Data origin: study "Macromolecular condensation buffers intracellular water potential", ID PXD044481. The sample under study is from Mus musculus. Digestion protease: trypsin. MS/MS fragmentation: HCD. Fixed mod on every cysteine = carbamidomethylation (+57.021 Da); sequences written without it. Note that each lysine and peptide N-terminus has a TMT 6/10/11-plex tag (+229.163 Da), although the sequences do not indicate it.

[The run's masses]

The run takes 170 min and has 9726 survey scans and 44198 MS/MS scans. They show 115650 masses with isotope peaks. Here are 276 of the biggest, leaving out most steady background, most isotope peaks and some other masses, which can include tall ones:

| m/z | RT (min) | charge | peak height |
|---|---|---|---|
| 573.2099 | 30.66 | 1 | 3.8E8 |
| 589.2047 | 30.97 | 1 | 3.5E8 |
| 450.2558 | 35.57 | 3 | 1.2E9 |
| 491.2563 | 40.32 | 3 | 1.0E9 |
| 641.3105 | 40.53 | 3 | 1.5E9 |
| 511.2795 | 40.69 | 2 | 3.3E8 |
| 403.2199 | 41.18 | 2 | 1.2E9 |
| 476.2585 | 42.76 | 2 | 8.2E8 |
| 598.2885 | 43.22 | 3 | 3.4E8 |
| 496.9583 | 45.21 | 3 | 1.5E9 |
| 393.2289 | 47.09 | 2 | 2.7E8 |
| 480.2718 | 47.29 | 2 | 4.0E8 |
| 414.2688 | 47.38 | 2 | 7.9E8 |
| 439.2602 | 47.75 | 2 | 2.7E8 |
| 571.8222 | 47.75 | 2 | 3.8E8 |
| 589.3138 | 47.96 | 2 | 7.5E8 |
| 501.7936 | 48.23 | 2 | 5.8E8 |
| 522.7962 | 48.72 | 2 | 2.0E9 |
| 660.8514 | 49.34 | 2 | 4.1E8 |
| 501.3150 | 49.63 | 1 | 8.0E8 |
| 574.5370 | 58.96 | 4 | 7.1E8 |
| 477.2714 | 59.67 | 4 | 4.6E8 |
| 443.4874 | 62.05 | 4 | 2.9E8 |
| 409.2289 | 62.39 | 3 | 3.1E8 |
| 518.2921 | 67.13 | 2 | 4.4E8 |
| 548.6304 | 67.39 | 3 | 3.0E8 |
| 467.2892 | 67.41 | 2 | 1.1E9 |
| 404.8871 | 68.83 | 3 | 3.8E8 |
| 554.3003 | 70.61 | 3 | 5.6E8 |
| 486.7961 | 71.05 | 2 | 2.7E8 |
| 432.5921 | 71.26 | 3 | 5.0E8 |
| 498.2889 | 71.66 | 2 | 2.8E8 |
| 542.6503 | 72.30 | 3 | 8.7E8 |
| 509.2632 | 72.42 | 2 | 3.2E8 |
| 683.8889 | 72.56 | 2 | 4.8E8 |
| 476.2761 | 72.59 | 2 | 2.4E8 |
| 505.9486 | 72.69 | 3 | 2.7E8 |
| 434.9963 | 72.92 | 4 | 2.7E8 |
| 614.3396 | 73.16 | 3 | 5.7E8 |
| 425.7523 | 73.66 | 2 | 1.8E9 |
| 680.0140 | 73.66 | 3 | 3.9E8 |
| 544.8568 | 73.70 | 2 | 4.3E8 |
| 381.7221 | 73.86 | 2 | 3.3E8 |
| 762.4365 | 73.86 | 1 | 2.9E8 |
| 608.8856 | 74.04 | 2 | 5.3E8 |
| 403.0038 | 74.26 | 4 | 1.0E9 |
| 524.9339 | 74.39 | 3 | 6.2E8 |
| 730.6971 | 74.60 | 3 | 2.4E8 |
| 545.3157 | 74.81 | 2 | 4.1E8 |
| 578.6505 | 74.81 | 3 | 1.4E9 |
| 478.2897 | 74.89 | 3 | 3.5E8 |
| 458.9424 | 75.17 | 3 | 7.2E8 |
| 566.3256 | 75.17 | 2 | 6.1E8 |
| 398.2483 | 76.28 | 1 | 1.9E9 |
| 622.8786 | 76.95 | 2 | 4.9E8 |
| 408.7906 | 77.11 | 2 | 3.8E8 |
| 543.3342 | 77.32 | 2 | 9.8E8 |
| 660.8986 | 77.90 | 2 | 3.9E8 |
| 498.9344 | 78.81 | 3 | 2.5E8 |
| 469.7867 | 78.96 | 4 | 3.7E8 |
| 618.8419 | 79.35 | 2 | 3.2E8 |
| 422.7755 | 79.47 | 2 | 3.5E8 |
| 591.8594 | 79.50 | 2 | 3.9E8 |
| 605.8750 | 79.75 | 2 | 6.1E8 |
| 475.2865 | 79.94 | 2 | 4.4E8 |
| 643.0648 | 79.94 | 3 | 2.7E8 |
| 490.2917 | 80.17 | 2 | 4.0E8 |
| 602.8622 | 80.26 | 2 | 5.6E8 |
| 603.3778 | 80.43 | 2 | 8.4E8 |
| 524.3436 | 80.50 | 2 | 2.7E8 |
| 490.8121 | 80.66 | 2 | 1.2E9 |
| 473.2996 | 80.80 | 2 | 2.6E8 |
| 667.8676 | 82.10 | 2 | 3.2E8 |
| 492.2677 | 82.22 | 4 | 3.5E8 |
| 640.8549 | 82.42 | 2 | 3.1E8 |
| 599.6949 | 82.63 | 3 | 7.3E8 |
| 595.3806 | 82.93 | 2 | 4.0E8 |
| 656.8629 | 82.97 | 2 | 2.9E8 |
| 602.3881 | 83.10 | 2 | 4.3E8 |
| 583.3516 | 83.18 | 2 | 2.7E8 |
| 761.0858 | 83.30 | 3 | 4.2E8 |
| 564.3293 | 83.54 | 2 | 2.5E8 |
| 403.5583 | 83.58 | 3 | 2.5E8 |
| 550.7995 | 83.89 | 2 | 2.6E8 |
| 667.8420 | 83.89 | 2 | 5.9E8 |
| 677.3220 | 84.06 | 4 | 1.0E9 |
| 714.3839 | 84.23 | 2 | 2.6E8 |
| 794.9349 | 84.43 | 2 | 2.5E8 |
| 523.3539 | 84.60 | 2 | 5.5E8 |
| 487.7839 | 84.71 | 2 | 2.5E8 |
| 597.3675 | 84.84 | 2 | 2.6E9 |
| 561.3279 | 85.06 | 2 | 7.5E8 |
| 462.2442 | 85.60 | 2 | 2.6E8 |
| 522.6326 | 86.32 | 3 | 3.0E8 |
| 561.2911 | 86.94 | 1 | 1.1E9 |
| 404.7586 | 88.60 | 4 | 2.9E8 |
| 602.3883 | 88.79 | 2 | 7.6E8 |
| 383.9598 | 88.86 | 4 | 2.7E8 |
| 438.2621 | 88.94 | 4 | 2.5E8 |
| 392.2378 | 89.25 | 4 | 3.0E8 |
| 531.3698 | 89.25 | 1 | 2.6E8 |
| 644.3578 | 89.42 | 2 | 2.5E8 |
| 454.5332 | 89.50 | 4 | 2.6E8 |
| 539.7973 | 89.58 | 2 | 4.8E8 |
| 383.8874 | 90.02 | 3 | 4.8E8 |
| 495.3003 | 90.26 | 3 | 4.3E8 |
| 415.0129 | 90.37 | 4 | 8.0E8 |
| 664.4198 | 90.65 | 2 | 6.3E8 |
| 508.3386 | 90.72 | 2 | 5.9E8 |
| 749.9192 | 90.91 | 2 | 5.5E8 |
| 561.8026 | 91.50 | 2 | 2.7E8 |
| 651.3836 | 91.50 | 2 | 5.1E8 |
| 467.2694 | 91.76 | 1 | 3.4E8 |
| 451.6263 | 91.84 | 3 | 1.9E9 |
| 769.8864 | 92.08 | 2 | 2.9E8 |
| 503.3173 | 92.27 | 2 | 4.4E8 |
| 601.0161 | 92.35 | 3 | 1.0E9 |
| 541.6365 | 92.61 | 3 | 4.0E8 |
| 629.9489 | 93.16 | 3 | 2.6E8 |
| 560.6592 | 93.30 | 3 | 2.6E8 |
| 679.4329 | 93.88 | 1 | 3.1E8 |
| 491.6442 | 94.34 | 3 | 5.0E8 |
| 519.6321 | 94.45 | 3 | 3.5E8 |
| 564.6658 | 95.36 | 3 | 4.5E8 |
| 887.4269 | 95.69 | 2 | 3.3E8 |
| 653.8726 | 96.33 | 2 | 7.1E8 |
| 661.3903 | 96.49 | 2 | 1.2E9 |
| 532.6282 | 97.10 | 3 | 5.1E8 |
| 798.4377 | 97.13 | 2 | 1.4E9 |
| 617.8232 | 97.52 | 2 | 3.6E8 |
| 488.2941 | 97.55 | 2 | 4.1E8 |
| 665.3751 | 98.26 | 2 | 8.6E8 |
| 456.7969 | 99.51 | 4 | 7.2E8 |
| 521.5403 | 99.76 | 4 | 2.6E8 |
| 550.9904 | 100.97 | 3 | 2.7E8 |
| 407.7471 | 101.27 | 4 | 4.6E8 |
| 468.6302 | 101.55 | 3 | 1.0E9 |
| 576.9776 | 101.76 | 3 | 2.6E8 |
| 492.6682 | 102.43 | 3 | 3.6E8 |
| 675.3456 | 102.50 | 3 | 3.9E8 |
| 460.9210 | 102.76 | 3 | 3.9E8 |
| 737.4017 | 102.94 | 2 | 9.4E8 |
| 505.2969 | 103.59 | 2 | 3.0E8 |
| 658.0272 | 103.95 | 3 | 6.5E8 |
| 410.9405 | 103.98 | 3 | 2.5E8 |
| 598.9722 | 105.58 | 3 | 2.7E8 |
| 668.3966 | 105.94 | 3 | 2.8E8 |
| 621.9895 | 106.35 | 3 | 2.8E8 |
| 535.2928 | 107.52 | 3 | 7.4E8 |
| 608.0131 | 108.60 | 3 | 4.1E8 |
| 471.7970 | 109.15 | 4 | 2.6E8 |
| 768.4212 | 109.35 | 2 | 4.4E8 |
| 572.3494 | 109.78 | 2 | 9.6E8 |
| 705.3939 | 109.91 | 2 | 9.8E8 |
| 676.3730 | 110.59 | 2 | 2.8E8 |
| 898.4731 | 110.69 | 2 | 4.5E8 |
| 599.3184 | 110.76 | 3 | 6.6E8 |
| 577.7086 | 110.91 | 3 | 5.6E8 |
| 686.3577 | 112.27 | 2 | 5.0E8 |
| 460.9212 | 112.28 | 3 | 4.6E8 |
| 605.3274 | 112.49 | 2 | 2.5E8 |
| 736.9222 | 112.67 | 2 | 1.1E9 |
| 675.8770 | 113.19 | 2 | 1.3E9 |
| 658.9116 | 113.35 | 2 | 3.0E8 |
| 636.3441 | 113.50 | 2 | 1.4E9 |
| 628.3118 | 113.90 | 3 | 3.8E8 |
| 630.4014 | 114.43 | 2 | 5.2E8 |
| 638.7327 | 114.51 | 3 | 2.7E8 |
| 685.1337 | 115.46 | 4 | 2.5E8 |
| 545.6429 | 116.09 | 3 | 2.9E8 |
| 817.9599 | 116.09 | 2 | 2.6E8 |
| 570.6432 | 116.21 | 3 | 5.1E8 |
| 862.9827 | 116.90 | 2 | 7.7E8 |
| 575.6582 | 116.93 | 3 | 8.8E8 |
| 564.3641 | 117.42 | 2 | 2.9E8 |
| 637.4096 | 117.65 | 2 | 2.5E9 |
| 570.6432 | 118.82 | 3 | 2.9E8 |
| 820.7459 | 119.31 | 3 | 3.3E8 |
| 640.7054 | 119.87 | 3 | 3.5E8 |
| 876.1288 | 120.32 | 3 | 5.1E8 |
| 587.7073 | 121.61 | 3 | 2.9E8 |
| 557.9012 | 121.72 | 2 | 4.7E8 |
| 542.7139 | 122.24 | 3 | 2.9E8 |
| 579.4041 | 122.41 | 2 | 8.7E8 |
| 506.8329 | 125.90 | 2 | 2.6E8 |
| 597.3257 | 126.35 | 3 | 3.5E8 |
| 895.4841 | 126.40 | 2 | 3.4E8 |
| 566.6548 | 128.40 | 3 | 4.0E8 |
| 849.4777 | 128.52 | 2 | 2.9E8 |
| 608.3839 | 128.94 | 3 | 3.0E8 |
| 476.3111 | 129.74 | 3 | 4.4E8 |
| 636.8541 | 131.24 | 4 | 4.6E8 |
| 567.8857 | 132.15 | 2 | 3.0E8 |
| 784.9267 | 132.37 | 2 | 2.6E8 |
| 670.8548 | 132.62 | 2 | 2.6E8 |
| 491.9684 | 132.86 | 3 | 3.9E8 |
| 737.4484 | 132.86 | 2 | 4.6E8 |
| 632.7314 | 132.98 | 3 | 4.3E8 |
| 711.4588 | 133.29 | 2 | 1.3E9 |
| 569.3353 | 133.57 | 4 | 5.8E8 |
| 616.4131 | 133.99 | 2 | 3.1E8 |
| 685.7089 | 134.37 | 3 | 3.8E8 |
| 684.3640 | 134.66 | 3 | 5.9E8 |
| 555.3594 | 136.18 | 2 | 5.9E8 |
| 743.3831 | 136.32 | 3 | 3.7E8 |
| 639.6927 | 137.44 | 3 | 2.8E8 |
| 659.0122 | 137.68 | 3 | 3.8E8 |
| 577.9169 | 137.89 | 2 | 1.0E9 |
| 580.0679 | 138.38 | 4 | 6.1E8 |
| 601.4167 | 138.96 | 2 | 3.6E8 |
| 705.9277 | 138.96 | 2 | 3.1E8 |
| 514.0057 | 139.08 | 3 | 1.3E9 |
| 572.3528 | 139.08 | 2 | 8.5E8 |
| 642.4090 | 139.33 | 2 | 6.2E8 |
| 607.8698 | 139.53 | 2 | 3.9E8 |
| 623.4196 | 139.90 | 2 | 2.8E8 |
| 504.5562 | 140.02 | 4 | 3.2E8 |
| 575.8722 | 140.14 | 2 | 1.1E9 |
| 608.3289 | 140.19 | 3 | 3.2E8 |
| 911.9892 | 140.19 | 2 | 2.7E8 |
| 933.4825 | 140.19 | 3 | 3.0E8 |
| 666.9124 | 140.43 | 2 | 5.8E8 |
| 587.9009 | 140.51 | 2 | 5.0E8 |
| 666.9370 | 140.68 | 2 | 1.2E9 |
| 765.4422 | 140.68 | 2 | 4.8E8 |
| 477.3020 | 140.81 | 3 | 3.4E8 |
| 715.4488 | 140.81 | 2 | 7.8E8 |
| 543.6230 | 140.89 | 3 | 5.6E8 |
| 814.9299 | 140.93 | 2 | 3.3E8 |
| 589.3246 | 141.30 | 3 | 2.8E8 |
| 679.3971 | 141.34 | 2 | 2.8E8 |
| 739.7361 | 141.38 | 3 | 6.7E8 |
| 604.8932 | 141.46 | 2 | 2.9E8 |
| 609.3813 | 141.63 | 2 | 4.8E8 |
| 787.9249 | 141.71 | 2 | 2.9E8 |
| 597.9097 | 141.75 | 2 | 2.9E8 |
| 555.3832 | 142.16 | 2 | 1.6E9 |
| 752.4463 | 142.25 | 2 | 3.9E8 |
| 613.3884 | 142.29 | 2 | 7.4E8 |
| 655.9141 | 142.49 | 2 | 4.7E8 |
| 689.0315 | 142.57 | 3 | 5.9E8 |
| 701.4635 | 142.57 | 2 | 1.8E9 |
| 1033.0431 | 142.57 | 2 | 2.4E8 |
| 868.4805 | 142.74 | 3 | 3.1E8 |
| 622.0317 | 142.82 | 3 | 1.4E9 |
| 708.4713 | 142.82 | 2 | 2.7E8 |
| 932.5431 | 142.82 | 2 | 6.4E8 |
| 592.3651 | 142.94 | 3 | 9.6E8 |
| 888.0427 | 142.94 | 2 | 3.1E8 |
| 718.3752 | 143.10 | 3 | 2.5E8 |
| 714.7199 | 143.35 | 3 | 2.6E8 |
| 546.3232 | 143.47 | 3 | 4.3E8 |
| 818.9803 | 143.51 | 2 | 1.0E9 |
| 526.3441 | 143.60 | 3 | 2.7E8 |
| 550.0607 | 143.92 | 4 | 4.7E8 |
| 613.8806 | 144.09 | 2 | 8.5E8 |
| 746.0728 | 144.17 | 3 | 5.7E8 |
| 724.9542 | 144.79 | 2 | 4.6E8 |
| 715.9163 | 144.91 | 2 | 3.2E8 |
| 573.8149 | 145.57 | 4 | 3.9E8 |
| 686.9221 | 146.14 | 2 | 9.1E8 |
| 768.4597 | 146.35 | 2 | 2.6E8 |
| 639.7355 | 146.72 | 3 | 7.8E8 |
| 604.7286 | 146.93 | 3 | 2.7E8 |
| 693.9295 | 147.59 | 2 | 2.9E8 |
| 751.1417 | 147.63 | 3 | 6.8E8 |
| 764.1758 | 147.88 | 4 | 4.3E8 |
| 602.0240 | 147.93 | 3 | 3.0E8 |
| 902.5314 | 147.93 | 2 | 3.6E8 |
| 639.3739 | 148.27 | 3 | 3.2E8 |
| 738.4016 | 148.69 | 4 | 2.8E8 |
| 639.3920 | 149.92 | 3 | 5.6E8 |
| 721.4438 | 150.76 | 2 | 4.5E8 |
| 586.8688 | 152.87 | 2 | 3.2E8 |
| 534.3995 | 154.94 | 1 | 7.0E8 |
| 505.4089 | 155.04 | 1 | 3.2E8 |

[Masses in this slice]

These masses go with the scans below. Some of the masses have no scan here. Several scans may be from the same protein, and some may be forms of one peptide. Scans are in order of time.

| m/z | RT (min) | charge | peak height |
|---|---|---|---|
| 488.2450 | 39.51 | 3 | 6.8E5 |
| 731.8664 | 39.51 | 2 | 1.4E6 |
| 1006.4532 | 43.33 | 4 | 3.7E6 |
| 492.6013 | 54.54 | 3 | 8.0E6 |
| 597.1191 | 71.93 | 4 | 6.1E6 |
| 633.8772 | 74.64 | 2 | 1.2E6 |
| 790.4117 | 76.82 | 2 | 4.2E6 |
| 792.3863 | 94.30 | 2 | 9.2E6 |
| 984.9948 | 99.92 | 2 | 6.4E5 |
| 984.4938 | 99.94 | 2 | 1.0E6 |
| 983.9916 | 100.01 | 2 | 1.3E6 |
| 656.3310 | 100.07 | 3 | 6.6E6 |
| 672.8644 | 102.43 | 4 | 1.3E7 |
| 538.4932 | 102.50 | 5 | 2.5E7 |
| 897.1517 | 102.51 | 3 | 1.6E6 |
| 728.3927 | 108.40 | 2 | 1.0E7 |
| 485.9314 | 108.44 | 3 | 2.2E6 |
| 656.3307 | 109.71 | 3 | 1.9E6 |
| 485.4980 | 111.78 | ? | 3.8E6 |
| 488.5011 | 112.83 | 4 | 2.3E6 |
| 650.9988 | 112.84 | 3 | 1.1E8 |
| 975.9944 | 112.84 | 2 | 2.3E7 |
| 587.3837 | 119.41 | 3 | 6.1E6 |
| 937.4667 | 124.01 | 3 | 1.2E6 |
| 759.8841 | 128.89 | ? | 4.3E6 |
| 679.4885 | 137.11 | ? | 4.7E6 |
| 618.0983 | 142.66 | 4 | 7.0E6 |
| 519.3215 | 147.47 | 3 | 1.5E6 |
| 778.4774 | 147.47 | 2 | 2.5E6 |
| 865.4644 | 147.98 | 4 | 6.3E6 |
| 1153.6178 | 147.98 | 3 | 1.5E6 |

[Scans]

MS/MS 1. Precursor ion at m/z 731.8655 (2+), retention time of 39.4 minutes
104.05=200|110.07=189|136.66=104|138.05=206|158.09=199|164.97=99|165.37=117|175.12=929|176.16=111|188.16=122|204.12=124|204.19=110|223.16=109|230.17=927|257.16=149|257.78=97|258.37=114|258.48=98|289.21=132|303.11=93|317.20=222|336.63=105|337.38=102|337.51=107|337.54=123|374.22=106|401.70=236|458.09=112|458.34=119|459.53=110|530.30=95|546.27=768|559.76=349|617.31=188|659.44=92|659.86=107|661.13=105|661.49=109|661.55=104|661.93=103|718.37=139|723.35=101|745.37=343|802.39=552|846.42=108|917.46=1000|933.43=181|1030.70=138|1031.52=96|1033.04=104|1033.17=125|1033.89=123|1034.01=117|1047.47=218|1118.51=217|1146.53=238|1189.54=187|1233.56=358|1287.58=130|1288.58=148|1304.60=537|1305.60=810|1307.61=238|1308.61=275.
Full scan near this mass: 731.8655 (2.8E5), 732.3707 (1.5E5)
Interpreted peaks: y9 at 917.46, y1 at 175.12, intact tag at 230.17, b4 at 546.27, b7 at 802.39, b6 at 745.37, y12 at 1146.53, b1 at 317.20, b9 at 1047.47, b10 at 1118.51, imm(M) at 104.05, y1-NH3 at 158.09, b5 at 617.31, b11 at 1189.54, b8 at 933.43, y2-NH3 at 257.16, y7 at 718.37, a1 at 289.21, y8 at 846.42, b2 at 374.22, p-NH3^2+ at 723.35, y5 at 530.30, int(GMN) at 303.11
Top hit: SGGDAQGMNAAVR (0.99)
From: ATP-dependent 6-phosphofructokinase, liver type (Pfkl, P12382) (or a close relative)

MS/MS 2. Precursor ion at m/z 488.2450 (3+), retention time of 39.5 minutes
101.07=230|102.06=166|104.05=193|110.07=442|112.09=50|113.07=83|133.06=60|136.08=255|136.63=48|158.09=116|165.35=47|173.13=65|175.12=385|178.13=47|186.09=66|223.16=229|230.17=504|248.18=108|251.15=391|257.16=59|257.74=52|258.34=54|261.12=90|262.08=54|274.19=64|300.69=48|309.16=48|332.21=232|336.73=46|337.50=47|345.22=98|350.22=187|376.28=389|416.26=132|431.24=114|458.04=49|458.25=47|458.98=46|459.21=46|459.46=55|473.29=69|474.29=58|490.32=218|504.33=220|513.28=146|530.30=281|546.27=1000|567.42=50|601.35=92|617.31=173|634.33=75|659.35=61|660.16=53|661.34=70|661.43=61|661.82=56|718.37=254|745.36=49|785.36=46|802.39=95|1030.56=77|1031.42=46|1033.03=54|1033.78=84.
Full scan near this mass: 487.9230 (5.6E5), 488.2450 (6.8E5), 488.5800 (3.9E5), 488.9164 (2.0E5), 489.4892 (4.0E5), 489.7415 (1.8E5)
The same neutral mass as scan 1, at another charge and at about the same time. The peaks in common include scan 1's b4, b5, b6, b7, y1, y5 and y7.
Interpreted peaks: b4 at 546.27, intact tag at 230.17, y1 at 175.12, y5 at 530.30, y7 at 718.37, imm(Q) at 101.07, imm(M) at 104.05, b5 at 617.31, y5-NH3 at 513.28, y4 at 416.26, y1-NH3 at 158.09, b3 at 431.24, y3 at 345.22, b7 at 802.39, y6 at 661.34, y2 at 274.19, y2-NH3 at 257.16, imm(R-NH3) at 112.09, b6 at 745.36, b7-NH3 at 785.36
Top hit: SGGDAQGMNAAVR (0.99)
From: ATP-dependent 6-phosphofructokinase, liver type (Pfkl, P12382) (or a close relative)

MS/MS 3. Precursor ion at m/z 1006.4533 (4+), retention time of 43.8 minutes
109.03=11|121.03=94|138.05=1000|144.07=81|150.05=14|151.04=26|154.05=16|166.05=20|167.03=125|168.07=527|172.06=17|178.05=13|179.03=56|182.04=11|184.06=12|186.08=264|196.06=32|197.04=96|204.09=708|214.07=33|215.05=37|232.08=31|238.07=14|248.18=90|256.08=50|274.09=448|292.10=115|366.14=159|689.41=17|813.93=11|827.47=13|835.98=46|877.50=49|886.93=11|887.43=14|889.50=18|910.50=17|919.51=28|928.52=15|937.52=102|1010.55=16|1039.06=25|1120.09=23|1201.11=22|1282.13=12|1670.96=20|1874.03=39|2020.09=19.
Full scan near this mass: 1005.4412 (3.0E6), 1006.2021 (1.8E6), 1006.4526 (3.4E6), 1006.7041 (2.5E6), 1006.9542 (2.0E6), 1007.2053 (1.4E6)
Interpreted peaks: -
Top hit: none found

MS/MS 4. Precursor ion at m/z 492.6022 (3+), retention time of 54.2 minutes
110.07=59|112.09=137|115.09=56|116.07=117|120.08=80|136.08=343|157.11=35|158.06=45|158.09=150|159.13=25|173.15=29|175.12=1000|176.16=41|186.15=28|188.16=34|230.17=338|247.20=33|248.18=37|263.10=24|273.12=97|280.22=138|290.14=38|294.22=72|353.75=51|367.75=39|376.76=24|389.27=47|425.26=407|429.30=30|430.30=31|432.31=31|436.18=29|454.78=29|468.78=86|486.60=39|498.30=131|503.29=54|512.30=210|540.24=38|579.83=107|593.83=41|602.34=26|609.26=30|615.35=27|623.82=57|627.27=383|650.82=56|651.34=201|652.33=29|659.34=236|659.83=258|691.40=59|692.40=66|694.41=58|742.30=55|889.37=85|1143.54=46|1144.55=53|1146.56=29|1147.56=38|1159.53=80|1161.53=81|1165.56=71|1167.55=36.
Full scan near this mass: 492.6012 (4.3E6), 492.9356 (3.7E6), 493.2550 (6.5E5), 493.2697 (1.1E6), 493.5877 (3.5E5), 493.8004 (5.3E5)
Interpreted peaks: y1 at 175.12, b3^2+ at 425.26, y5 at 627.27, imm(Y) at 136.08, intact tag at 230.17, b5^2+ at 512.30, b7^2+ at 651.34, y1-NH3 at 158.09, imm(R-NH3) at 112.09, y2-NH3 at 273.12, b4^2+ at 468.78, y7 at 889.37, imm(F) at 120.08, b1^2+ at 294.22, y6 at 742.30, b5-H2O^2+ at 503.29, b6^2+ at 593.83, p-H2O^3+ at 486.60, b2^2+ at 367.75, y4 at 540.24, y2 at 290.14, y1-H2O at 157.11, y5-H2O at 609.26, y3-NH3 at 436.18, int(FD) at 263.10
Top hit: KFDSSYDR (0.99)
From: Peptidyl-prolyl cis-trans isomerase FKBP10 (Fkbp10, Q61576) (or a close relative)

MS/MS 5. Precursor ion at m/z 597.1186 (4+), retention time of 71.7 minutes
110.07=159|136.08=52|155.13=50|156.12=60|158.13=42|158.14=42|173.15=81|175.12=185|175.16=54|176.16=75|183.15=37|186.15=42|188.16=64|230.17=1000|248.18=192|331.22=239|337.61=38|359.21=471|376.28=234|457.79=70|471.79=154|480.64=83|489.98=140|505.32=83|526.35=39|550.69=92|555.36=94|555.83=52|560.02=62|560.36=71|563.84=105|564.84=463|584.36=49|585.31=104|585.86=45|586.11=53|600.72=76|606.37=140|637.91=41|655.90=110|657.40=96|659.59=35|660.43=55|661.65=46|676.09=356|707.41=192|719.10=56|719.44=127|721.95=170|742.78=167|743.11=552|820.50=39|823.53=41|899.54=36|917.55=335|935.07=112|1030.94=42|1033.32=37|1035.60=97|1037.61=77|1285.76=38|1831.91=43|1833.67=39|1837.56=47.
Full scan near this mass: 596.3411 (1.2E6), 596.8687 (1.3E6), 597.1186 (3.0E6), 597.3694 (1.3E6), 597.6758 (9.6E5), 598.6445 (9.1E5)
Interpreted peaks: intact tag at 230.17, b1 at 359.21, y12^3+ at 676.09, y6 at 917.55, a1 at 331.22, y1 at 376.28, y4 at 707.41, y9^2+ at 721.95, b4^2+ at 471.79, b7^3+ at 489.98, y3 at 606.37, b3 at 585.31, y2 at 505.32, y10^3+ at 600.72, b9^3+ isotope at 560.36, b9^3+ at 560.02, b6^2+ at 555.83, int(PEK) at 584.36, y7^2+ at 637.91, int(KPA) at 526.35, y5 at 820.50, y6-H2O at 899.54
Top hit: EPEKPAKPLTTEK via the M+1 peak (0.90)

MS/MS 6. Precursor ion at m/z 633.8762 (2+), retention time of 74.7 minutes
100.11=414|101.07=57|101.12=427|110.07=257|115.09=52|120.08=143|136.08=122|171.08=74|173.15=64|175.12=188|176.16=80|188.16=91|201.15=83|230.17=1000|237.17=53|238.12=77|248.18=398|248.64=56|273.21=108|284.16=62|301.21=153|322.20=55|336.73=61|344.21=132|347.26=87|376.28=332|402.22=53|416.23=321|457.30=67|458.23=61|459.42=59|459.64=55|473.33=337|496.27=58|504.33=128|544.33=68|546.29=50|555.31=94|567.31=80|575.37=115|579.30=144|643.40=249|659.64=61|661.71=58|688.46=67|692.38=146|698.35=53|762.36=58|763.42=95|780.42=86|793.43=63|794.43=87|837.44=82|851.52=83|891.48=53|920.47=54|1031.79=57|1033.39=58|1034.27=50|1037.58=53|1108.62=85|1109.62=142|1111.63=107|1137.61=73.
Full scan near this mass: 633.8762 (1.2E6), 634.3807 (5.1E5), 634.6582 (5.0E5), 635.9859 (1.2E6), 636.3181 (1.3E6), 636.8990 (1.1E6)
Interpreted peaks: intact tag at 230.17, y1 at 376.28, b2 at 416.23, b1 at 301.21, b4 at 692.38, b3 at 579.30, y2 at 504.33, imm(Y) at 136.08, y3 at 575.37, a1 at 273.21, b5 at 763.42, y5 at 851.52, y4 at 688.46, imm(Q) at 101.07, b6 at 891.48
Top hit: ADYLAQK (0.99)
From: Target of rapamycin complex 2 subunit MAPKAP1 (Mapkap1, Q8BKH7)

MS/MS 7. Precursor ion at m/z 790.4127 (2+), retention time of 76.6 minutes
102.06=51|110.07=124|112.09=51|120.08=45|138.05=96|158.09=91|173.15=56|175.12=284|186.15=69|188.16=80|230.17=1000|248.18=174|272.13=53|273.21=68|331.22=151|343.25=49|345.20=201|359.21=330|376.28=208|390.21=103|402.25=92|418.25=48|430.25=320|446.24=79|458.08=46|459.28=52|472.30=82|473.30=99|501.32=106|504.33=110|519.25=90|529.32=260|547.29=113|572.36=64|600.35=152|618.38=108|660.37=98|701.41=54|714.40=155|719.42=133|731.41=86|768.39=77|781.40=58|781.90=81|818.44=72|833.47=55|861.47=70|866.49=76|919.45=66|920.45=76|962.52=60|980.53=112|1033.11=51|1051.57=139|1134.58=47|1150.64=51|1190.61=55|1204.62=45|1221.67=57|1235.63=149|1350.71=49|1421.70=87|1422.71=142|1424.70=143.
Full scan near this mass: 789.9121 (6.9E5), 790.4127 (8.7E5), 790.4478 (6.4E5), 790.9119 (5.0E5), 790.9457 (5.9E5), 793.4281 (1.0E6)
Interpreted peaks: intact tag at 230.17, y1 at 175.12, b1 at 345.20, b3 at 547.29, y3 at 390.21, b4 at 660.37, y1-NH3 at 158.09, y4 at 519.25, b5 at 731.41, p-NH3^2+ isotope at 781.90, b2 at 446.24, y8 isotope at 920.45, b6 at 818.44, y8 at 919.45, p-NH3^2+ at 781.40, y2-NH3 at 272.13, imm(R-NH3) at 112.09, imm(E) at 102.06, a2 at 418.25
Top hit: DTTIASLEETNR via the M+1 peak (0.90)
From: Rho-associated protein kinase 2 (Rock2, P70336)

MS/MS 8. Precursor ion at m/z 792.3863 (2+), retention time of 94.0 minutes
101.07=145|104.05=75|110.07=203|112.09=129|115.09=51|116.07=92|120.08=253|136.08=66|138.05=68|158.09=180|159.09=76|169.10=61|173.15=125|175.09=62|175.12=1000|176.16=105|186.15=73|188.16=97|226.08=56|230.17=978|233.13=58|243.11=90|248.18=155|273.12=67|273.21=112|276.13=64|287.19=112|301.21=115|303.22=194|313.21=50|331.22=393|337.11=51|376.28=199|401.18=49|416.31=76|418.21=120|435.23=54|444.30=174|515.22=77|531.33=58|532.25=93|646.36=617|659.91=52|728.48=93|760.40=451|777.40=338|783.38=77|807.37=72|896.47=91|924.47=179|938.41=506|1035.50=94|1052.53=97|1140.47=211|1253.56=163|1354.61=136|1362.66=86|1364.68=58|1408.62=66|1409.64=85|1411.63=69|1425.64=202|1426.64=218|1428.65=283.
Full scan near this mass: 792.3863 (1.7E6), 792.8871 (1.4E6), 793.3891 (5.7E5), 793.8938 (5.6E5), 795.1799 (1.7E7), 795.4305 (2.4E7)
Interpreted peaks: y1 at 175.12, intact tag at 230.17, b4 at 646.36, y7 at 938.41, b1 at 331.22, b5 at 777.40, imm(F) at 120.08, y9 at 1140.47, a1 at 303.22, y1-NH3 at 158.09, b6 at 924.47, b2 at 444.30, y10 at 1253.56, imm(Q) at 101.07, imm(R-NH3) at 112.09, y3 at 418.21, b7 at 1052.53, b7-NH3 at 1035.50, y4 at 532.25, a6 at 896.47, int(QN) at 243.11, b10 at 1409.64, y4-NH3 at 515.22, p-H2O^2+ at 783.38, a2 at 416.31, imm(M) at 104.05, y6 at 807.37, y2-NH3 at 273.12, int(FQ) at 276.13, b3 at 531.33, y3-NH3 at 401.18
Top hit: TISDMFQNQDR (0.99)
From: Peptidyl-prolyl cis-trans isomerase FKBP10 (Fkbp10, Q61576)

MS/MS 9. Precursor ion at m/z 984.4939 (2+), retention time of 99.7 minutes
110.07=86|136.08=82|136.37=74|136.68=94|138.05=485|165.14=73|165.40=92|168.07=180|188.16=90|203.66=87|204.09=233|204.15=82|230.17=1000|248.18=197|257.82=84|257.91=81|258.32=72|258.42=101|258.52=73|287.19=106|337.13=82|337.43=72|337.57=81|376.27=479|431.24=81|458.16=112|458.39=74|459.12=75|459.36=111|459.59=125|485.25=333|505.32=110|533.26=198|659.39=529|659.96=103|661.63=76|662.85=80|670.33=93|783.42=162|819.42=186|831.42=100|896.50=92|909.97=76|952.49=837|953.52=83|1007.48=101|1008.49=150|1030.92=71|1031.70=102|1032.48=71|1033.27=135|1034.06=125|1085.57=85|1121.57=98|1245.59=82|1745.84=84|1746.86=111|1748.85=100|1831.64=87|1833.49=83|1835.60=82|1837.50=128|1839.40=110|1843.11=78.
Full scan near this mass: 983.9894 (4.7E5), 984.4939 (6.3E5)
Interpreted peaks: intact tag at 230.17, y4 at 659.39, y1 at 376.27, b3 at 533.26, y5 at 819.42, y2 at 505.32, b1 at 287.19, b6 at 831.42
Top hit: GMDQGLLGM(+15.99)CPGEK via the M+1 peak (0.99)
From: Peptidyl-prolyl cis-trans isomerase FKBP10 (Fkbp10, Q61576)

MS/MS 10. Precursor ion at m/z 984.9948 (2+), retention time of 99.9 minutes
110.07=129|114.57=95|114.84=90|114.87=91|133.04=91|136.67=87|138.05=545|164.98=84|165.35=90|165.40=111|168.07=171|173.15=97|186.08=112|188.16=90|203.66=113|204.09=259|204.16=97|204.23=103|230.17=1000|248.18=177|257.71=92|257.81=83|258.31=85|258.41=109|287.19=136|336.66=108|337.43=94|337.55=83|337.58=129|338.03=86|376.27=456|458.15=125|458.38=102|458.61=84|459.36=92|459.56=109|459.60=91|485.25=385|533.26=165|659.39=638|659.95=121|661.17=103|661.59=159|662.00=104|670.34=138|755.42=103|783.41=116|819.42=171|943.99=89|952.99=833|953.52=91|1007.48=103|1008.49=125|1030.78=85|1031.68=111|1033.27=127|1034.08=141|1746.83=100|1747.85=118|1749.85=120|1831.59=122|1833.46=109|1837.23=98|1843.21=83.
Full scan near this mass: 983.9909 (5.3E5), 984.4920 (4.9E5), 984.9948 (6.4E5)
Interpreted peaks: intact tag at 230.17, y4 at 659.39, y1 at 376.27, y5 at 819.42, b3 at 533.26, b1 at 287.19, imm(C(cam)) at 133.04
Top hit: GMDQGLLGM(+15.99)CPGEK via the M+2 peak (0.65); GM(+15.99)DQGLLGMCPGEK via the M+2 peak (0.05)
The peaks do not settle the modification site.
From: Peptidyl-prolyl cis-trans isomerase FKBP10 (Fkbp10, Q61576), if the peptide is right

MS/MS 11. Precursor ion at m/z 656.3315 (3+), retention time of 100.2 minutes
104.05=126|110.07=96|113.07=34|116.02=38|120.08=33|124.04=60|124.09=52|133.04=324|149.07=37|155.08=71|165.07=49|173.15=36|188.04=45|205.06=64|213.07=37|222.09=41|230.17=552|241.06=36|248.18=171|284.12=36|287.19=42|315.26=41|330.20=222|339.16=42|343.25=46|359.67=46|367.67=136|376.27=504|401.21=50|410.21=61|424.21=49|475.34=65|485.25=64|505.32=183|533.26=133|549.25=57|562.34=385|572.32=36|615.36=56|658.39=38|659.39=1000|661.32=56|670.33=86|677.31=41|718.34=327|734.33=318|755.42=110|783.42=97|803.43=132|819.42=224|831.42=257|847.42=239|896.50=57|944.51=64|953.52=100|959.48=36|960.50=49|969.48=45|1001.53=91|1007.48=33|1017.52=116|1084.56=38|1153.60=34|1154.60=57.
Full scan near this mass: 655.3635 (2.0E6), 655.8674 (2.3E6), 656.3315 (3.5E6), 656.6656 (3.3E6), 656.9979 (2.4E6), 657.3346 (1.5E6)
Interpreted peaks: y4 at 659.39, intact tag at 230.17, y1 at 376.27, y3 at 562.34, imm(C(cam)) at 133.04, b5 at 734.33, b6 at 847.42, y5 at 819.42, y4^2+ at 330.20, y2 at 505.32, imm(M) at 104.05, b8 at 1017.52, b8-CH4SO at 953.52, b6-CH4SO at 783.42, b5-CH4SO at 670.33, int(PG) at 155.08, b3-CH4SO at 485.25, y5^2+ at 410.21, b7-CH4SO at 896.50, b3 at 549.25, y5-H2O^2+ at 401.21, b7 at 960.50, b1 at 287.19, b4 at 677.31, b9-CH4SO at 1084.56, int(PGE) at 284.12, y7 at 1007.48
Top hit: GM(+15.99)DQGLLGMCPGEK (0.99)
From: Peptidyl-prolyl cis-trans isomerase FKBP10 (Fkbp10, Q61576)

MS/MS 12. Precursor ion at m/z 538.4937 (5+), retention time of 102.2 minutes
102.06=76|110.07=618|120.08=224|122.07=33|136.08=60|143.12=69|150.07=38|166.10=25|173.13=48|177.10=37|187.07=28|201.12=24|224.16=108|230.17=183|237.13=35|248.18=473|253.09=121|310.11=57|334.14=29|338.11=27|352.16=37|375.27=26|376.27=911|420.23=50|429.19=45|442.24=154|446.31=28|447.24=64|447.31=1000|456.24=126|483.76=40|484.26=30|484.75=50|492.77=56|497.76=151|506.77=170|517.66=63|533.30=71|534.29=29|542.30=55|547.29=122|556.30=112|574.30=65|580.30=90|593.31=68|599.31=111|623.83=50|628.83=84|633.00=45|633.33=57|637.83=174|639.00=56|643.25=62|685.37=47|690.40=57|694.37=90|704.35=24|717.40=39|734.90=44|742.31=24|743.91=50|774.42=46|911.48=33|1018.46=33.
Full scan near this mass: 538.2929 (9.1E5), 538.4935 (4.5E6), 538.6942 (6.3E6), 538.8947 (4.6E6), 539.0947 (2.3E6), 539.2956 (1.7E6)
Interpreted peaks: y2 at 447.31, y1 at 376.27, imm(H) at 110.07, imm(F) at 120.08, intact tag at 230.17, b10^2+ at 637.83, b8^2+ at 506.77, b8-H2O^2+ at 497.76, b7^2+ at 456.24, b9-H2O^2+ at 547.29, int(HD) at 253.09, b9^2+ at 556.30, b15^3+ at 599.31, y2^2+ at 224.16, b11^2+ at 694.37, b14^3+ at 580.30, b10-H2O^2+ at 628.83, imm(E) at 102.06, y8^2+ at 533.30, y9-NH3^2+ at 593.31, b7-H2O^2+ at 447.24, imm(Y) at 136.08, int(HDG) at 310.11, b12^2+ at 743.91, int(IS-CO) at 173.13, b11-H2O^2+ at 685.37, b6 at 774.42, b12-H2O^2+ at 734.90, b5 at 717.40, int(VHD) at 352.16, int(VH) at 237.13, b7 at 911.48, int(GFE) at 334.14, int(EG) at 187.07, int(IS) at 201.12
Top hit: TGISEGHTVYIVHDGFEGLAK (0.99)
From: ATP-dependent 6-phosphofructokinase, liver type (Pfkl, P12382)

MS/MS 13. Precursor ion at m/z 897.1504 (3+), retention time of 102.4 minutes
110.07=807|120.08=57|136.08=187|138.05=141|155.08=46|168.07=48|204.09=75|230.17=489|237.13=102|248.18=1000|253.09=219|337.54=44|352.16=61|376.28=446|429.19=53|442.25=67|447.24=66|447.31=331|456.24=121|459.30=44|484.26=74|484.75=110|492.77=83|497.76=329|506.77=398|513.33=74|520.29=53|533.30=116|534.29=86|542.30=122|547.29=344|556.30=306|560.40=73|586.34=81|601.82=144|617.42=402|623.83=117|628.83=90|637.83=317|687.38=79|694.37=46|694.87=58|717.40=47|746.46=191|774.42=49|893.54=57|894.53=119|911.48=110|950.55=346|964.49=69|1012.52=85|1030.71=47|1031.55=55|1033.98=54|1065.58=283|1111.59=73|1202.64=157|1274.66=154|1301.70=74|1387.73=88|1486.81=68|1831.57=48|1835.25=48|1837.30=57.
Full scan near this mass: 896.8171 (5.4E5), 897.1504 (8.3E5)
Interpreted peaks: imm(H) at 110.07, intact tag at 230.17, y1 at 376.28, y4 at 617.42, b8^2+ at 506.77, y7 at 950.55, b9-H2O^2+ at 547.29, y2 at 447.31, b8-H2O^2+ at 497.76, b10^2+ at 637.83, b9^2+ at 556.30, y8 at 1065.58, int(HD) at 253.09, y5 at 746.46, imm(Y) at 136.08, y9 at 1202.64, b10 at 1274.66, y9^2+ at 601.82, b7^2+ at 456.24, y6 isotope at 894.53, b7 at 911.48, int(VH) at 237.13, b10-H2O^2+ at 628.83, b11 at 1387.73, b8 at 1012.52, y10 at 1301.70, y3 at 560.40, b9 at 1111.59, b12 at 1486.81, b7-H2O^2+ at 447.24, int(VHD) at 352.16, b11^2+ isotope at 694.87, imm(F) at 120.08, y6 at 893.54, b6 at 774.42, b5 at 717.40, b11^2+ at 694.37
Top hit: TGISEGHTVYIVHDGFEGLAK via the M+1 peak (0.99)
From: ATP-dependent 6-phosphofructokinase, liver type (Pfkl, P12382)

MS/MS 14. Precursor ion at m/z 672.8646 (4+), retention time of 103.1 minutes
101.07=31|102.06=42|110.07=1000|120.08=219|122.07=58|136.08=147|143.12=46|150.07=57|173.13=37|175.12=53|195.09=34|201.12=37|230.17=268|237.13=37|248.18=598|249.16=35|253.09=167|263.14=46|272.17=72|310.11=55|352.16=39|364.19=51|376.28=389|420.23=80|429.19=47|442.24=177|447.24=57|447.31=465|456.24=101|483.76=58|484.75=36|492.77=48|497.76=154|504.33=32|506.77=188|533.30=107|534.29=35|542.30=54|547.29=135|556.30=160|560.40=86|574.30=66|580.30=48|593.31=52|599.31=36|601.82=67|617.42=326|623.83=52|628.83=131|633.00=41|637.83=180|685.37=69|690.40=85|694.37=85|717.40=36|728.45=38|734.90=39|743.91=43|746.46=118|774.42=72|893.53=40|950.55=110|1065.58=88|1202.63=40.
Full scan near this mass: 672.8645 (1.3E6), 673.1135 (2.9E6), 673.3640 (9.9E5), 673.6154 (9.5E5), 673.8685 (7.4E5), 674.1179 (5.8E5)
The same neutral mass as scan 12, in a different charge state. Shared peaks include that scan's b10^2+, b11^2+, b12^2+, b14^3+, b15^3+, y1, y2 and y8^2+.
Interpreted peaks: imm(H) at 110.07, y2 at 447.31, y1 at 376.28, y4 at 617.42, intact tag at 230.17, imm(F) at 120.08, b8^2+ at 506.77, b10^2+ at 637.83, int(HD) at 253.09, b9^2+ at 556.30, b8-H2O^2+ at 497.76, imm(Y) at 136.08, b9-H2O^2+ at 547.29, b10-H2O^2+ at 628.83, y5 at 746.46, y7 at 950.55, y8^2+ at 533.30, b7^2+ at 456.24, y8 at 1065.58, y3 at 560.40, b11^2+ at 694.37, b6 at 774.42, b11-H2O^2+ at 685.37, y9^2+ at 601.82, b7-H2O^2+ at 447.24, int(HDG) at 310.11, y9-NH3^2+ at 593.31, int(TVY) at 364.19, b14^3+ at 580.30, int(VY) at 263.14, b12^2+ at 743.91, imm(E) at 102.06, y9 at 1202.63, y6 at 893.53, int(VHD) at 352.16, b12-H2O^2+ at 734.90, y5-H2O at 728.45, int(VH) at 237.13, int(IS-CO) at 173.13, int(IS) at 201.12, b5 at 717.40, b15^3+ at 599.31, int(GH) at 195.09
Top hit: TGISEGHTVYIVHDGFEGLAK (0.99)
From: ATP-dependent 6-phosphofructokinase, liver type (Pfkl, P12382)

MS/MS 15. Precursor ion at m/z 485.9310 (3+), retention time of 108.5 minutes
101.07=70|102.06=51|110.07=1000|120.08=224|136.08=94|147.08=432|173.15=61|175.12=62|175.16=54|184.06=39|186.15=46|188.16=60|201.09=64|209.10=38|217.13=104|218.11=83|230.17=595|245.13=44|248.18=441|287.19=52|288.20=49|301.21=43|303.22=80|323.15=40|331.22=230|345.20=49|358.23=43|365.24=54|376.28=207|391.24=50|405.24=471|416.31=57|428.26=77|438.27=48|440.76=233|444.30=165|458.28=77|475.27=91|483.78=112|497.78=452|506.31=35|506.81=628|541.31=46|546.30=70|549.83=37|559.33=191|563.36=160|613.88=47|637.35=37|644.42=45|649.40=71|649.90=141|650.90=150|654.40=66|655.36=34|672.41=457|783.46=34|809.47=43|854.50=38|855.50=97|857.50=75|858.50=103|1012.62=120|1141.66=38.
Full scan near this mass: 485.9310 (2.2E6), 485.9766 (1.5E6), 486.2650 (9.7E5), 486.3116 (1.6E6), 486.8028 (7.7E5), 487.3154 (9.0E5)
Interpreted peaks: imm(H) at 110.07, intact tag at 230.17, b5^2+ at 405.24, b4 at 672.41, b7^2+ at 497.78, y1 at 147.08, b6^2+ at 440.76, imm(F) at 120.08, b3 at 559.33, int(PF-CO) at 217.13, y2 at 218.11, b2 at 458.28, imm(Q) at 101.07, b8^2+ at 546.30, b4-H2O at 654.40, y2-NH3 at 201.09, b1 at 345.20, b3-H2O at 541.31, a4 at 644.42, int(PF) at 245.13, b5 at 809.47, int(HAN) at 323.15, int(HA) at 209.10, b10^2+ at 655.36
Top hit: DITIHANPFAQ (0.99)
From: Peptidyl-prolyl cis-trans isomerase-like 3 (Ppil3, Q9D6L8)

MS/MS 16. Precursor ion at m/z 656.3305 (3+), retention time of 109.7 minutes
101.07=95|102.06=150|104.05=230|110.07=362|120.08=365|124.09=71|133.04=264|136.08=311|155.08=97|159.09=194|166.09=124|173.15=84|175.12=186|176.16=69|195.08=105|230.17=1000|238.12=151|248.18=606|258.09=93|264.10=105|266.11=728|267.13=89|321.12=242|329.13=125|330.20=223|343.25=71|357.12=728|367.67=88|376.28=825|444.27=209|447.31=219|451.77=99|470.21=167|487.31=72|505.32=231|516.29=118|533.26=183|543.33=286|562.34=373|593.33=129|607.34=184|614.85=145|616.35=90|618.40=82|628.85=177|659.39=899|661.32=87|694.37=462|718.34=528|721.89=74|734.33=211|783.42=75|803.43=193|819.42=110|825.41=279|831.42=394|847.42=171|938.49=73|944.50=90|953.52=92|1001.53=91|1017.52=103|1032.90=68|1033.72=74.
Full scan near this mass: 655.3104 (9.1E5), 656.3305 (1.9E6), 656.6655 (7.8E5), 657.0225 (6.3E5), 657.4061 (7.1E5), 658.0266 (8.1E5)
Same precursor as scan 11, but 10 min later. A modification may sit on another residue here, which would move the fragments between the two sites. The peaks in common include that scan's y1, y2, y3, y4, y4^2+ and y5.
Interpreted peaks: intact tag at 230.17, y4 at 659.39, y1 at 376.28, b5 at 718.34, b6 at 831.42, y3 at 562.34, imm(C(cam)) at 133.04, y2 at 505.32, imm(M) at 104.05, y4^2+ at 330.20, a6 at 803.43, b3 at 533.26, imm(E) at 102.06, y5 at 819.42, imm(Q) at 101.07, b8 at 1001.53, b7 at 944.50, b4 at 661.32, y2-H2O at 487.31
Top hit: GMDQGLLGM(+15.99)CPGEK (0.99)
From: Peptidyl-prolyl cis-trans isomerase FKBP10 (Fkbp10, Q61576)

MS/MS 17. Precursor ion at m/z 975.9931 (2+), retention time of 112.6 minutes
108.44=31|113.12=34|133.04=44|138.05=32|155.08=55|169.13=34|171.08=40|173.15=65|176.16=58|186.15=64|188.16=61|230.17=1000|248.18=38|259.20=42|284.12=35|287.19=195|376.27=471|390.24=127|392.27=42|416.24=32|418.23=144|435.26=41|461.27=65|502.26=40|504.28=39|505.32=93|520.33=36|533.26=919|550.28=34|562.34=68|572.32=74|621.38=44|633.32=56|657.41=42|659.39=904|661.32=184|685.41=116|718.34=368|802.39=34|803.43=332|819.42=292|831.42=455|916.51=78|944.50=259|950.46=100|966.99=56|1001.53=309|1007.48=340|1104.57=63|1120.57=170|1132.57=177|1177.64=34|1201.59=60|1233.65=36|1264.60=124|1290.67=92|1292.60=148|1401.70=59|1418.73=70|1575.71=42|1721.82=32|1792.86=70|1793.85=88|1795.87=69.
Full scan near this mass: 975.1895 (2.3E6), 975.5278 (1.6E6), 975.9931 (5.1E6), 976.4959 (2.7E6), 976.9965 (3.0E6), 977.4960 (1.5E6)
Against scan 16, the neutral mass is about 16.00 Da lighter. The peaks in common include scan 16's b6, b7, b8, y1, y2, y3, y4 and y5.
Interpreted peaks: intact tag at 230.17, b3 at 533.26, y4 at 659.39, y1 at 376.27, b6 at 831.42, b5 at 718.34, y7 at 1007.48, a6 at 803.43, b8 at 1001.53, y5 at 819.42, b7 at 944.50, b1 at 287.19, b4 at 661.32, b9 at 1132.57, y8 at 1120.57, b10 at 1292.60, b2 at 418.23, a2 at 390.24, a10 at 1264.60, y6 at 950.46, y2 at 505.32, y10 at 1290.67, a7 at 916.51, y11 at 1418.73, y3 at 562.34, a9 at 1104.57, y11-NH3 at 1401.70, a4 at 633.32, p-H2O^2+ at 966.99, int(PG) at 155.08, imm(C(cam)) at 133.04, a1 at 259.20, b13 at 1575.71, y9 at 1233.65, int(PGE) at 284.12, y5-NH3 at 802.39
Top hit: GMDQGLLGMCPGEK (0.99)
From: Peptidyl-prolyl cis-trans isomerase FKBP10 (Fkbp10, Q61576)

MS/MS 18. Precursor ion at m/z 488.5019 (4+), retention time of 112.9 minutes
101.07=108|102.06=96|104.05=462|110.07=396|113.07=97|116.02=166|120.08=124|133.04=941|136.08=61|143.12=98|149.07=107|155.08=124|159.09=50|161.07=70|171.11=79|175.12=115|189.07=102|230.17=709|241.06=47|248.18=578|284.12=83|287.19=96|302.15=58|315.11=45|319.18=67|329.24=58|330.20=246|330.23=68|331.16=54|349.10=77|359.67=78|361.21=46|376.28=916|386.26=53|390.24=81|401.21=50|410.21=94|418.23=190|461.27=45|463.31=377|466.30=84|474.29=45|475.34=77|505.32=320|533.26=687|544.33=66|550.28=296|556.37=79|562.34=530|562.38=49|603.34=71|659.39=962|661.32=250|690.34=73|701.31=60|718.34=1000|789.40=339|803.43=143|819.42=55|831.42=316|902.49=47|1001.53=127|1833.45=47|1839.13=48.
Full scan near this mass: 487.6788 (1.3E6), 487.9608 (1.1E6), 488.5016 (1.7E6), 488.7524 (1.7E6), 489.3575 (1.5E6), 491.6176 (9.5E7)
The same neutral mass as scan 17, in a different charge state and at about the same time. Recurring here: scan 17's b5, b6, b8, y1, y2, y3, y4 and y5.
Interpreted peaks: b5 at 718.34, y4 at 659.39, imm(C(cam)) at 133.04, y1 at 376.28, intact tag at 230.17, b3 at 533.26, y3 at 562.34, imm(M) at 104.05, y2 at 505.32, b6 at 831.42, b4 at 661.32, y4^2+ at 330.20, b2 at 418.23, a6 at 803.43, b8 at 1001.53, int(PG) at 155.08, imm(Q) at 101.07, int(GM) at 189.07, int(GL-CO) at 143.12, b1 at 287.19, imm(E) at 102.06, y5^2+ at 410.21, int(PGE) at 284.12, a2 at 390.24, int(GL) at 171.11, int(GMC) at 349.10, a5 at 690.34, int(GM-CO) at 161.07, y3-H2O at 544.33, b5-NH3 at 701.31, int(LGM) at 302.15, y5 at 819.42, y5-H2O^2+ at 401.21, int(CPG) at 315.11
Top hit: GMDQGLLGMCPGEK (0.99)
From: Peptidyl-prolyl cis-trans isomerase FKBP10 (Fkbp10, Q61576)

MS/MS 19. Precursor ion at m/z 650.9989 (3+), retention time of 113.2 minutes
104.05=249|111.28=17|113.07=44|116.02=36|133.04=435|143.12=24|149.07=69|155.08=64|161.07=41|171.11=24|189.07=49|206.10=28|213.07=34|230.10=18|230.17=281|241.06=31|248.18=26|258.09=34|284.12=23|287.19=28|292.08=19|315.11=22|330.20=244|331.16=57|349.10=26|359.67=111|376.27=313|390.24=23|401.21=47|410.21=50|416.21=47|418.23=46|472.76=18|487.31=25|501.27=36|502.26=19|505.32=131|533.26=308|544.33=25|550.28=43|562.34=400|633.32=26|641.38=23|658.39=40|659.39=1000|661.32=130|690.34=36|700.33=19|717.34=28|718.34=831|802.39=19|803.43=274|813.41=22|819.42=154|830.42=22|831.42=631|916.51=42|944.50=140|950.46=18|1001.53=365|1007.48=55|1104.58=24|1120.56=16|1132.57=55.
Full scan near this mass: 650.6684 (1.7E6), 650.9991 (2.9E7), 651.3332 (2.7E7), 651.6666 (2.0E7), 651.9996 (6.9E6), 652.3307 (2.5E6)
Same neutral mass as scan 17, in a different charge state. Recurring here: scan 17's y1, y2, y3, y4, y5, y6, y7 and y8.
Interpreted peaks: y4 at 659.39, b5 at 718.34, b6 at 831.42, imm(C(cam)) at 133.04, y3 at 562.34, b8 at 1001.53, y1 at 376.27, b3 at 533.26, intact tag at 230.17, a6 at 803.43, imm(M) at 104.05, y4^2+ at 330.20, y5 at 819.42, b7 at 944.50, y2 at 505.32, b4 at 661.32, int(PG) at 155.08, b9 at 1132.57, y7 at 1007.48, y5^2+ at 410.21, int(GM) at 189.07, y5-H2O^2+ at 401.21, b2 at 418.23, a7 at 916.51, int(GM-CO) at 161.07, a5 at 690.34, int(CP) at 258.09, b1 at 287.19, a4 at 633.32, int(GMC) at 349.10, y2-H2O at 487.31, y3-H2O at 544.33, int(GL-CO) at 143.12, int(GL) at 171.11, a9 at 1104.58, y4-H2O at 641.38, a2 at 390.24, int(PGE) at 284.12, b6-H2O at 813.41, int(CPG) at 315.11, y5-NH3 at 802.39, int(MC) at 292.08, b5-H2O at 700.33, y6 at 950.46, int(CP-CO) at 230.10, y8 at 1120.56
Top hit: GMDQGLLGMCPGEK (0.99)
From: Peptidyl-prolyl cis-trans isomerase FKBP10 (Fkbp10, Q61576)

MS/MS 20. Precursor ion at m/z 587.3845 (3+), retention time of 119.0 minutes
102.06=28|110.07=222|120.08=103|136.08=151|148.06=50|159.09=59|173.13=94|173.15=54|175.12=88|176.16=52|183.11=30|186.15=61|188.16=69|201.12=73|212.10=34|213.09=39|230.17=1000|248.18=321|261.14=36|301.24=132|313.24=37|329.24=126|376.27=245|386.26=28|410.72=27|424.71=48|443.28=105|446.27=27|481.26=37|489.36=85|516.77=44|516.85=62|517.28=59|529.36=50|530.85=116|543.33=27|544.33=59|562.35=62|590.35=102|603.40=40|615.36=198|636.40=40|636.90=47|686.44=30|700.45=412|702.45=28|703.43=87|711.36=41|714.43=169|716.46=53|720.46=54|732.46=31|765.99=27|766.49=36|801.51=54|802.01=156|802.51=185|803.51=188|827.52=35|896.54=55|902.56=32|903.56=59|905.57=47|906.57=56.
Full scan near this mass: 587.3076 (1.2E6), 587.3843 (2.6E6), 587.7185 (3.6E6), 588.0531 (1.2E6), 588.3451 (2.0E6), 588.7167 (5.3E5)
Interpreted peaks: intact tag at 230.17, y4 at 700.45, y1 at 376.27, a1 at 301.24, b1 at 329.24, b5^2+ at 530.85, b2 at 443.28, imm(F) at 120.08, b3 at 590.35, b4 at 703.43, y2 at 489.36, a3 at 562.35, y8^2+ at 716.46, y5^2+ at 529.36, b7^2+ isotope at 636.90, y3 at 603.40, b7^2+ at 636.40, int(NFLK) at 732.46
Top hit: VNFLKPNLK (0.99)
From: Phosphatidylinositide phosphatase SAC2 (Inpp5f, Q8CDA1)

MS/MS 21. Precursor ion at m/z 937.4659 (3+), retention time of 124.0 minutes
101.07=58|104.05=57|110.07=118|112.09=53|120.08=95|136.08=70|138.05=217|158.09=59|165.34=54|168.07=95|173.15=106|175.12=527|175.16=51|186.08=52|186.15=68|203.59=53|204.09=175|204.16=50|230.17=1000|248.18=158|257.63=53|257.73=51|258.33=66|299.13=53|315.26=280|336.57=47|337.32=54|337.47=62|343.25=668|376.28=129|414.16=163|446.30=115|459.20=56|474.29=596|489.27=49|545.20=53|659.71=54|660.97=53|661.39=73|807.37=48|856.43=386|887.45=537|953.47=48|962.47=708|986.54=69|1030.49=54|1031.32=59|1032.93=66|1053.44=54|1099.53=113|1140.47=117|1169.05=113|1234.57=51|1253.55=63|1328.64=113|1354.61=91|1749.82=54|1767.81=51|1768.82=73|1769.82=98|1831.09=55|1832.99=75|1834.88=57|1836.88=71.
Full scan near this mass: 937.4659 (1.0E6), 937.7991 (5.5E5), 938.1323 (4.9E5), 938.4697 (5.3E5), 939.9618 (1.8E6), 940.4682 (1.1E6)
Against scan 8, this peptide measures about 1226.62 Da heavier. Recurring here: that scan's y1, y6, y9 and y10.
Interpreted peaks: intact tag at 230.17, y14^2+ at 962.47, b1 at 343.25, b2 at 474.29, b6 at 887.45, y1 at 175.12, y12^2+ at 856.43, a1 at 315.26, int(P(+15.99)GQD) at 414.16, y9 at 1140.47, a2 at 446.30, b8 at 1099.53, y18^2+ at 1169.05, imm(F) at 120.08, y11 at 1354.61, y10 at 1253.55, y1-NH3 at 158.09, imm(Q) at 101.07, imm(M) at 104.05, y8 at 1053.44, int(P(+15.99)GQ) at 299.13, imm(R-NH3) at 112.09, y19^2+ at 1234.57, y6 at 807.37, y14-H2O^2+ at 953.47
Top hit: LMP(+15.99)GQDPDKTISDMFQNQDR (0.90); LM(+15.99)PGQDPDKTISDMFQNQDR (0.05)
The peaks do not settle the modification site.
From: Peptidyl-prolyl cis-trans isomerase FKBP10 (Fkbp10, Q61576)

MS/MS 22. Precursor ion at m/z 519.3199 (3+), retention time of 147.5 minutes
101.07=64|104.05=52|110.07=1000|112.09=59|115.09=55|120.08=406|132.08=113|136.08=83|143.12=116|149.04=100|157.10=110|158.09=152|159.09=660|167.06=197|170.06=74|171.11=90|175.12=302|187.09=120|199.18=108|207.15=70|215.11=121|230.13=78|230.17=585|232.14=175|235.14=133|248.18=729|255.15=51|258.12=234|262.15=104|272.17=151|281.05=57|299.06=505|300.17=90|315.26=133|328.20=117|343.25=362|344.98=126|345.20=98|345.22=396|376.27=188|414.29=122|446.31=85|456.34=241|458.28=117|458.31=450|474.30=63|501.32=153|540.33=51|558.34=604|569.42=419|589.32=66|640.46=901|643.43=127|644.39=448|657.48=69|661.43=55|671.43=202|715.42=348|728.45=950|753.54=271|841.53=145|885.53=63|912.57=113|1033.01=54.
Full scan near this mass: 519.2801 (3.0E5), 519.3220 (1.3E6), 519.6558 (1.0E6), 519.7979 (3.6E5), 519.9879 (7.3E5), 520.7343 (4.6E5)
Interpreted peaks: b6 at 728.45, imm(W) at 159.09, b4 at 558.34, intact tag at 230.17, y4 at 458.31, y5 at 644.39, y3 at 345.22, b1 at 343.25, y6 at 715.42, y1 at 175.12, int(AW) at 258.12, b5 at 671.43, y2 at 232.14, b3 at 501.32, y1-NH3 at 158.09, int(WI-CO) at 272.17, b7 at 841.53, a1 at 315.26, a5 at 643.43, b2 at 414.29, y2-NH3 at 215.11, y3-NH3 at 328.20, int(GL-CO) at 143.12, b8 at 912.57, int(GL) at 171.11, int(WI) at 300.17, int(AW-CO) at 230.13, y8 at 885.53, imm(R-NH3) at 112.09, b4-H2O at 540.33
Top hit: IASGLGLAWIIGR (0.99)
From: Glutathione S-transferase 3, mitochondrial (Mgst3, Q9CPU4)

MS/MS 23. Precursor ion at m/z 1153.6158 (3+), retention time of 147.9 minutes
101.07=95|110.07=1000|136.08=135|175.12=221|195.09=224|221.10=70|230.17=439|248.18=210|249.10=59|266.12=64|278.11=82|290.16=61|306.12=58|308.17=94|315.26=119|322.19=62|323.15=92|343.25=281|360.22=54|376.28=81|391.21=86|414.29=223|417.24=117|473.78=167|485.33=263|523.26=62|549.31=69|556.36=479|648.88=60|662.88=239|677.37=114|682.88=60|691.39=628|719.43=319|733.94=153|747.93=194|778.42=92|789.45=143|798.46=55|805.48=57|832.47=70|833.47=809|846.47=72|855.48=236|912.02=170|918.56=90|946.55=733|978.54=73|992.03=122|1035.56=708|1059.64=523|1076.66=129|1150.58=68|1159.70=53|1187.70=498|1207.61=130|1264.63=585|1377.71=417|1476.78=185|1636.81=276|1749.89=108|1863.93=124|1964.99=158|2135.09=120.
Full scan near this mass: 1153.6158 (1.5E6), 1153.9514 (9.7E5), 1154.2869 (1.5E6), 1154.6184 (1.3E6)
Interpreted peaks: imm(H) at 110.07, b6 at 833.47, b7 at 946.55, y10 at 1035.56, b11^2+ at 691.39, y13 at 1264.63, b8 at 1059.64, b9 at 1187.70, b4 at 556.36, intact tag at 230.17, y14 at 1377.71, b5 at 719.43, b1 at 343.25, y16 at 1636.81, b3 at 485.33, b10^2+ at 662.88, b14^2+ at 855.48, int(HG) at 195.09, b2 at 414.29, y1 at 175.12, b12^2+ at 747.93, y15 at 1476.78, b15^2+ at 912.02, y19 at 1964.99, b13-H2O^2+ at 789.45, imm(Y) at 136.08, y12 at 1207.61, y18 at 1863.93, b16^2+ at 992.03, y21 at 2135.09, a1 at 315.26, y6 at 677.37, y17 at 1749.89, imm(Q) at 101.07, int(HGI) at 308.17, y7 at 778.42, int(QHG) at 323.15, a7 at 918.56, int(YN) at 278.11, y9 at 978.54, b14-H2O^2+ at 846.47, y4 at 549.31, y11 at 1150.58, int(QH) at 266.12, y2 at 322.19, b11-NH3^2+ at 682.88, a6 at 805.48, b13^2+ at 798.46, a9 at 1159.70
Top hit: LAAAYNLLQHGITNLCVIGGDGSLTGANIFR (0.99)
From: ATP-dependent 6-phosphofructokinase, liver type (Pfkl, P12382)

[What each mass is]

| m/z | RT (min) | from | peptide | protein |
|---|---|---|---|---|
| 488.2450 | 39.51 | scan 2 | SGGDAQGMNAAVR | Pfkl (or a close relative) |
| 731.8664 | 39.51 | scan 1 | SGGDAQGMNAAVR | Pfkl (or a close relative) |
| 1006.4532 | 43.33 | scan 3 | unknown | - |
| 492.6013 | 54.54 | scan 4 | KFDSSYDR | Fkbp10 (or a close relative) |
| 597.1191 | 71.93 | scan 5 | EPEKPAKPLTTEK via the M+1 peak | - |
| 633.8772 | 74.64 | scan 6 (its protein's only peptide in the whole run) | ADYLAQK | Mapkap1 (rests on one peptide) |
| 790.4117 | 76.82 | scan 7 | DTTIASLEETNR via the M+1 peak | Rock2 |
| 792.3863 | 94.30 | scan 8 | TISDMFQNQDR | Fkbp10 |
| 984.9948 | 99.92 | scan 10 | GMDQGLLGM(+15.99)CPGEK via the M+2 peak (uncertain) | Fkbp10, if the peptide is right |
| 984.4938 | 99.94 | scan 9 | GMDQGLLGM(+15.99)CPGEK via the M+1 peak | Fkbp10 |
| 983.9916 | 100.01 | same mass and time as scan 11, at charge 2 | GM(+15.99)DQGLLGMCPGEK | Fkbp10 |
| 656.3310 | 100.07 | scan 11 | GM(+15.99)DQGLLGMCPGEK | Fkbp10 |
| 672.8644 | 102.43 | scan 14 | TGISEGHTVYIVHDGFEGLAK | Pfkl |
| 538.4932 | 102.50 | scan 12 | TGISEGHTVYIVHDGFEGLAK | Pfkl |
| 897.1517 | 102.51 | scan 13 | TGISEGHTVYIVHDGFEGLAK via the M+1 peak | Pfkl |
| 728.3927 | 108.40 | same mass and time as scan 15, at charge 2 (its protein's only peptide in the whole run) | DITIHANPFAQ | Ppil3 (rests on one peptide) |
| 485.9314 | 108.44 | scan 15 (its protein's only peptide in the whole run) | DITIHANPFAQ | Ppil3 (rests on one peptide) |
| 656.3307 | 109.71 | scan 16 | GMDQGLLGM(+15.99)CPGEK | Fkbp10 |
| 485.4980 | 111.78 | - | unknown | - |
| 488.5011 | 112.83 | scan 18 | GMDQGLLGMCPGEK | Fkbp10 |
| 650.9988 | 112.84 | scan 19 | GMDQGLLGMCPGEK | Fkbp10 |
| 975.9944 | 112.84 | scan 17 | GMDQGLLGMCPGEK | Fkbp10 |
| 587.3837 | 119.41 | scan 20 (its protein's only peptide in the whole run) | VNFLKPNLK | Inpp5f (rests on one peptide) |
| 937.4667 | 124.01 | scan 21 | LMP(+15.99)GQDPDKTISDMFQNQDR (site uncertain) | Fkbp10 |
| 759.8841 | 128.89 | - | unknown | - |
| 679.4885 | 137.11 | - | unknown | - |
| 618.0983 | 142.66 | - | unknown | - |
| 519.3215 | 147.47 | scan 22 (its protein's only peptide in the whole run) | IASGLGLAWIIGR | Mgst3 (rests on one peptide) |
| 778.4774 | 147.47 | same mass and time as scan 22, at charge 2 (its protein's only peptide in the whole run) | IASGLGLAWIIGR | Mgst3 (rests on one peptide) |
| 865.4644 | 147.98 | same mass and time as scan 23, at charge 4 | LAAAYNLLQHGITNLCVIGGDGSLTGANIFR | Pfkl |
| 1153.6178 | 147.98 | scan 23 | LAAAYNLLQHGITNLCVIGGDGSLTGANIFR | Pfkl |

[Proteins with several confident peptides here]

- Scans 1, 2, 12, 13, 14 and 23: 3 peptides of ATP-dependent 6-phosphofructokinase, liver type (Pfkl, P12382). These scans cover residues 23-35, 99-129 and 424-444 of its 780 residues. 1 of the peptides could also come from a close relative.
- Scans 4, 8, 9, 11, 16, 17, 18, 19 and 21: 4 peptides of Peptidyl-prolyl cis-trans isomerase FKBP10 (Fkbp10, Q61576). These scans cover residues 77-84, 212-225 and 536-555 of its 581 residues. 1 of the peptides could also come from a close relative. Scan 10 may belong here too.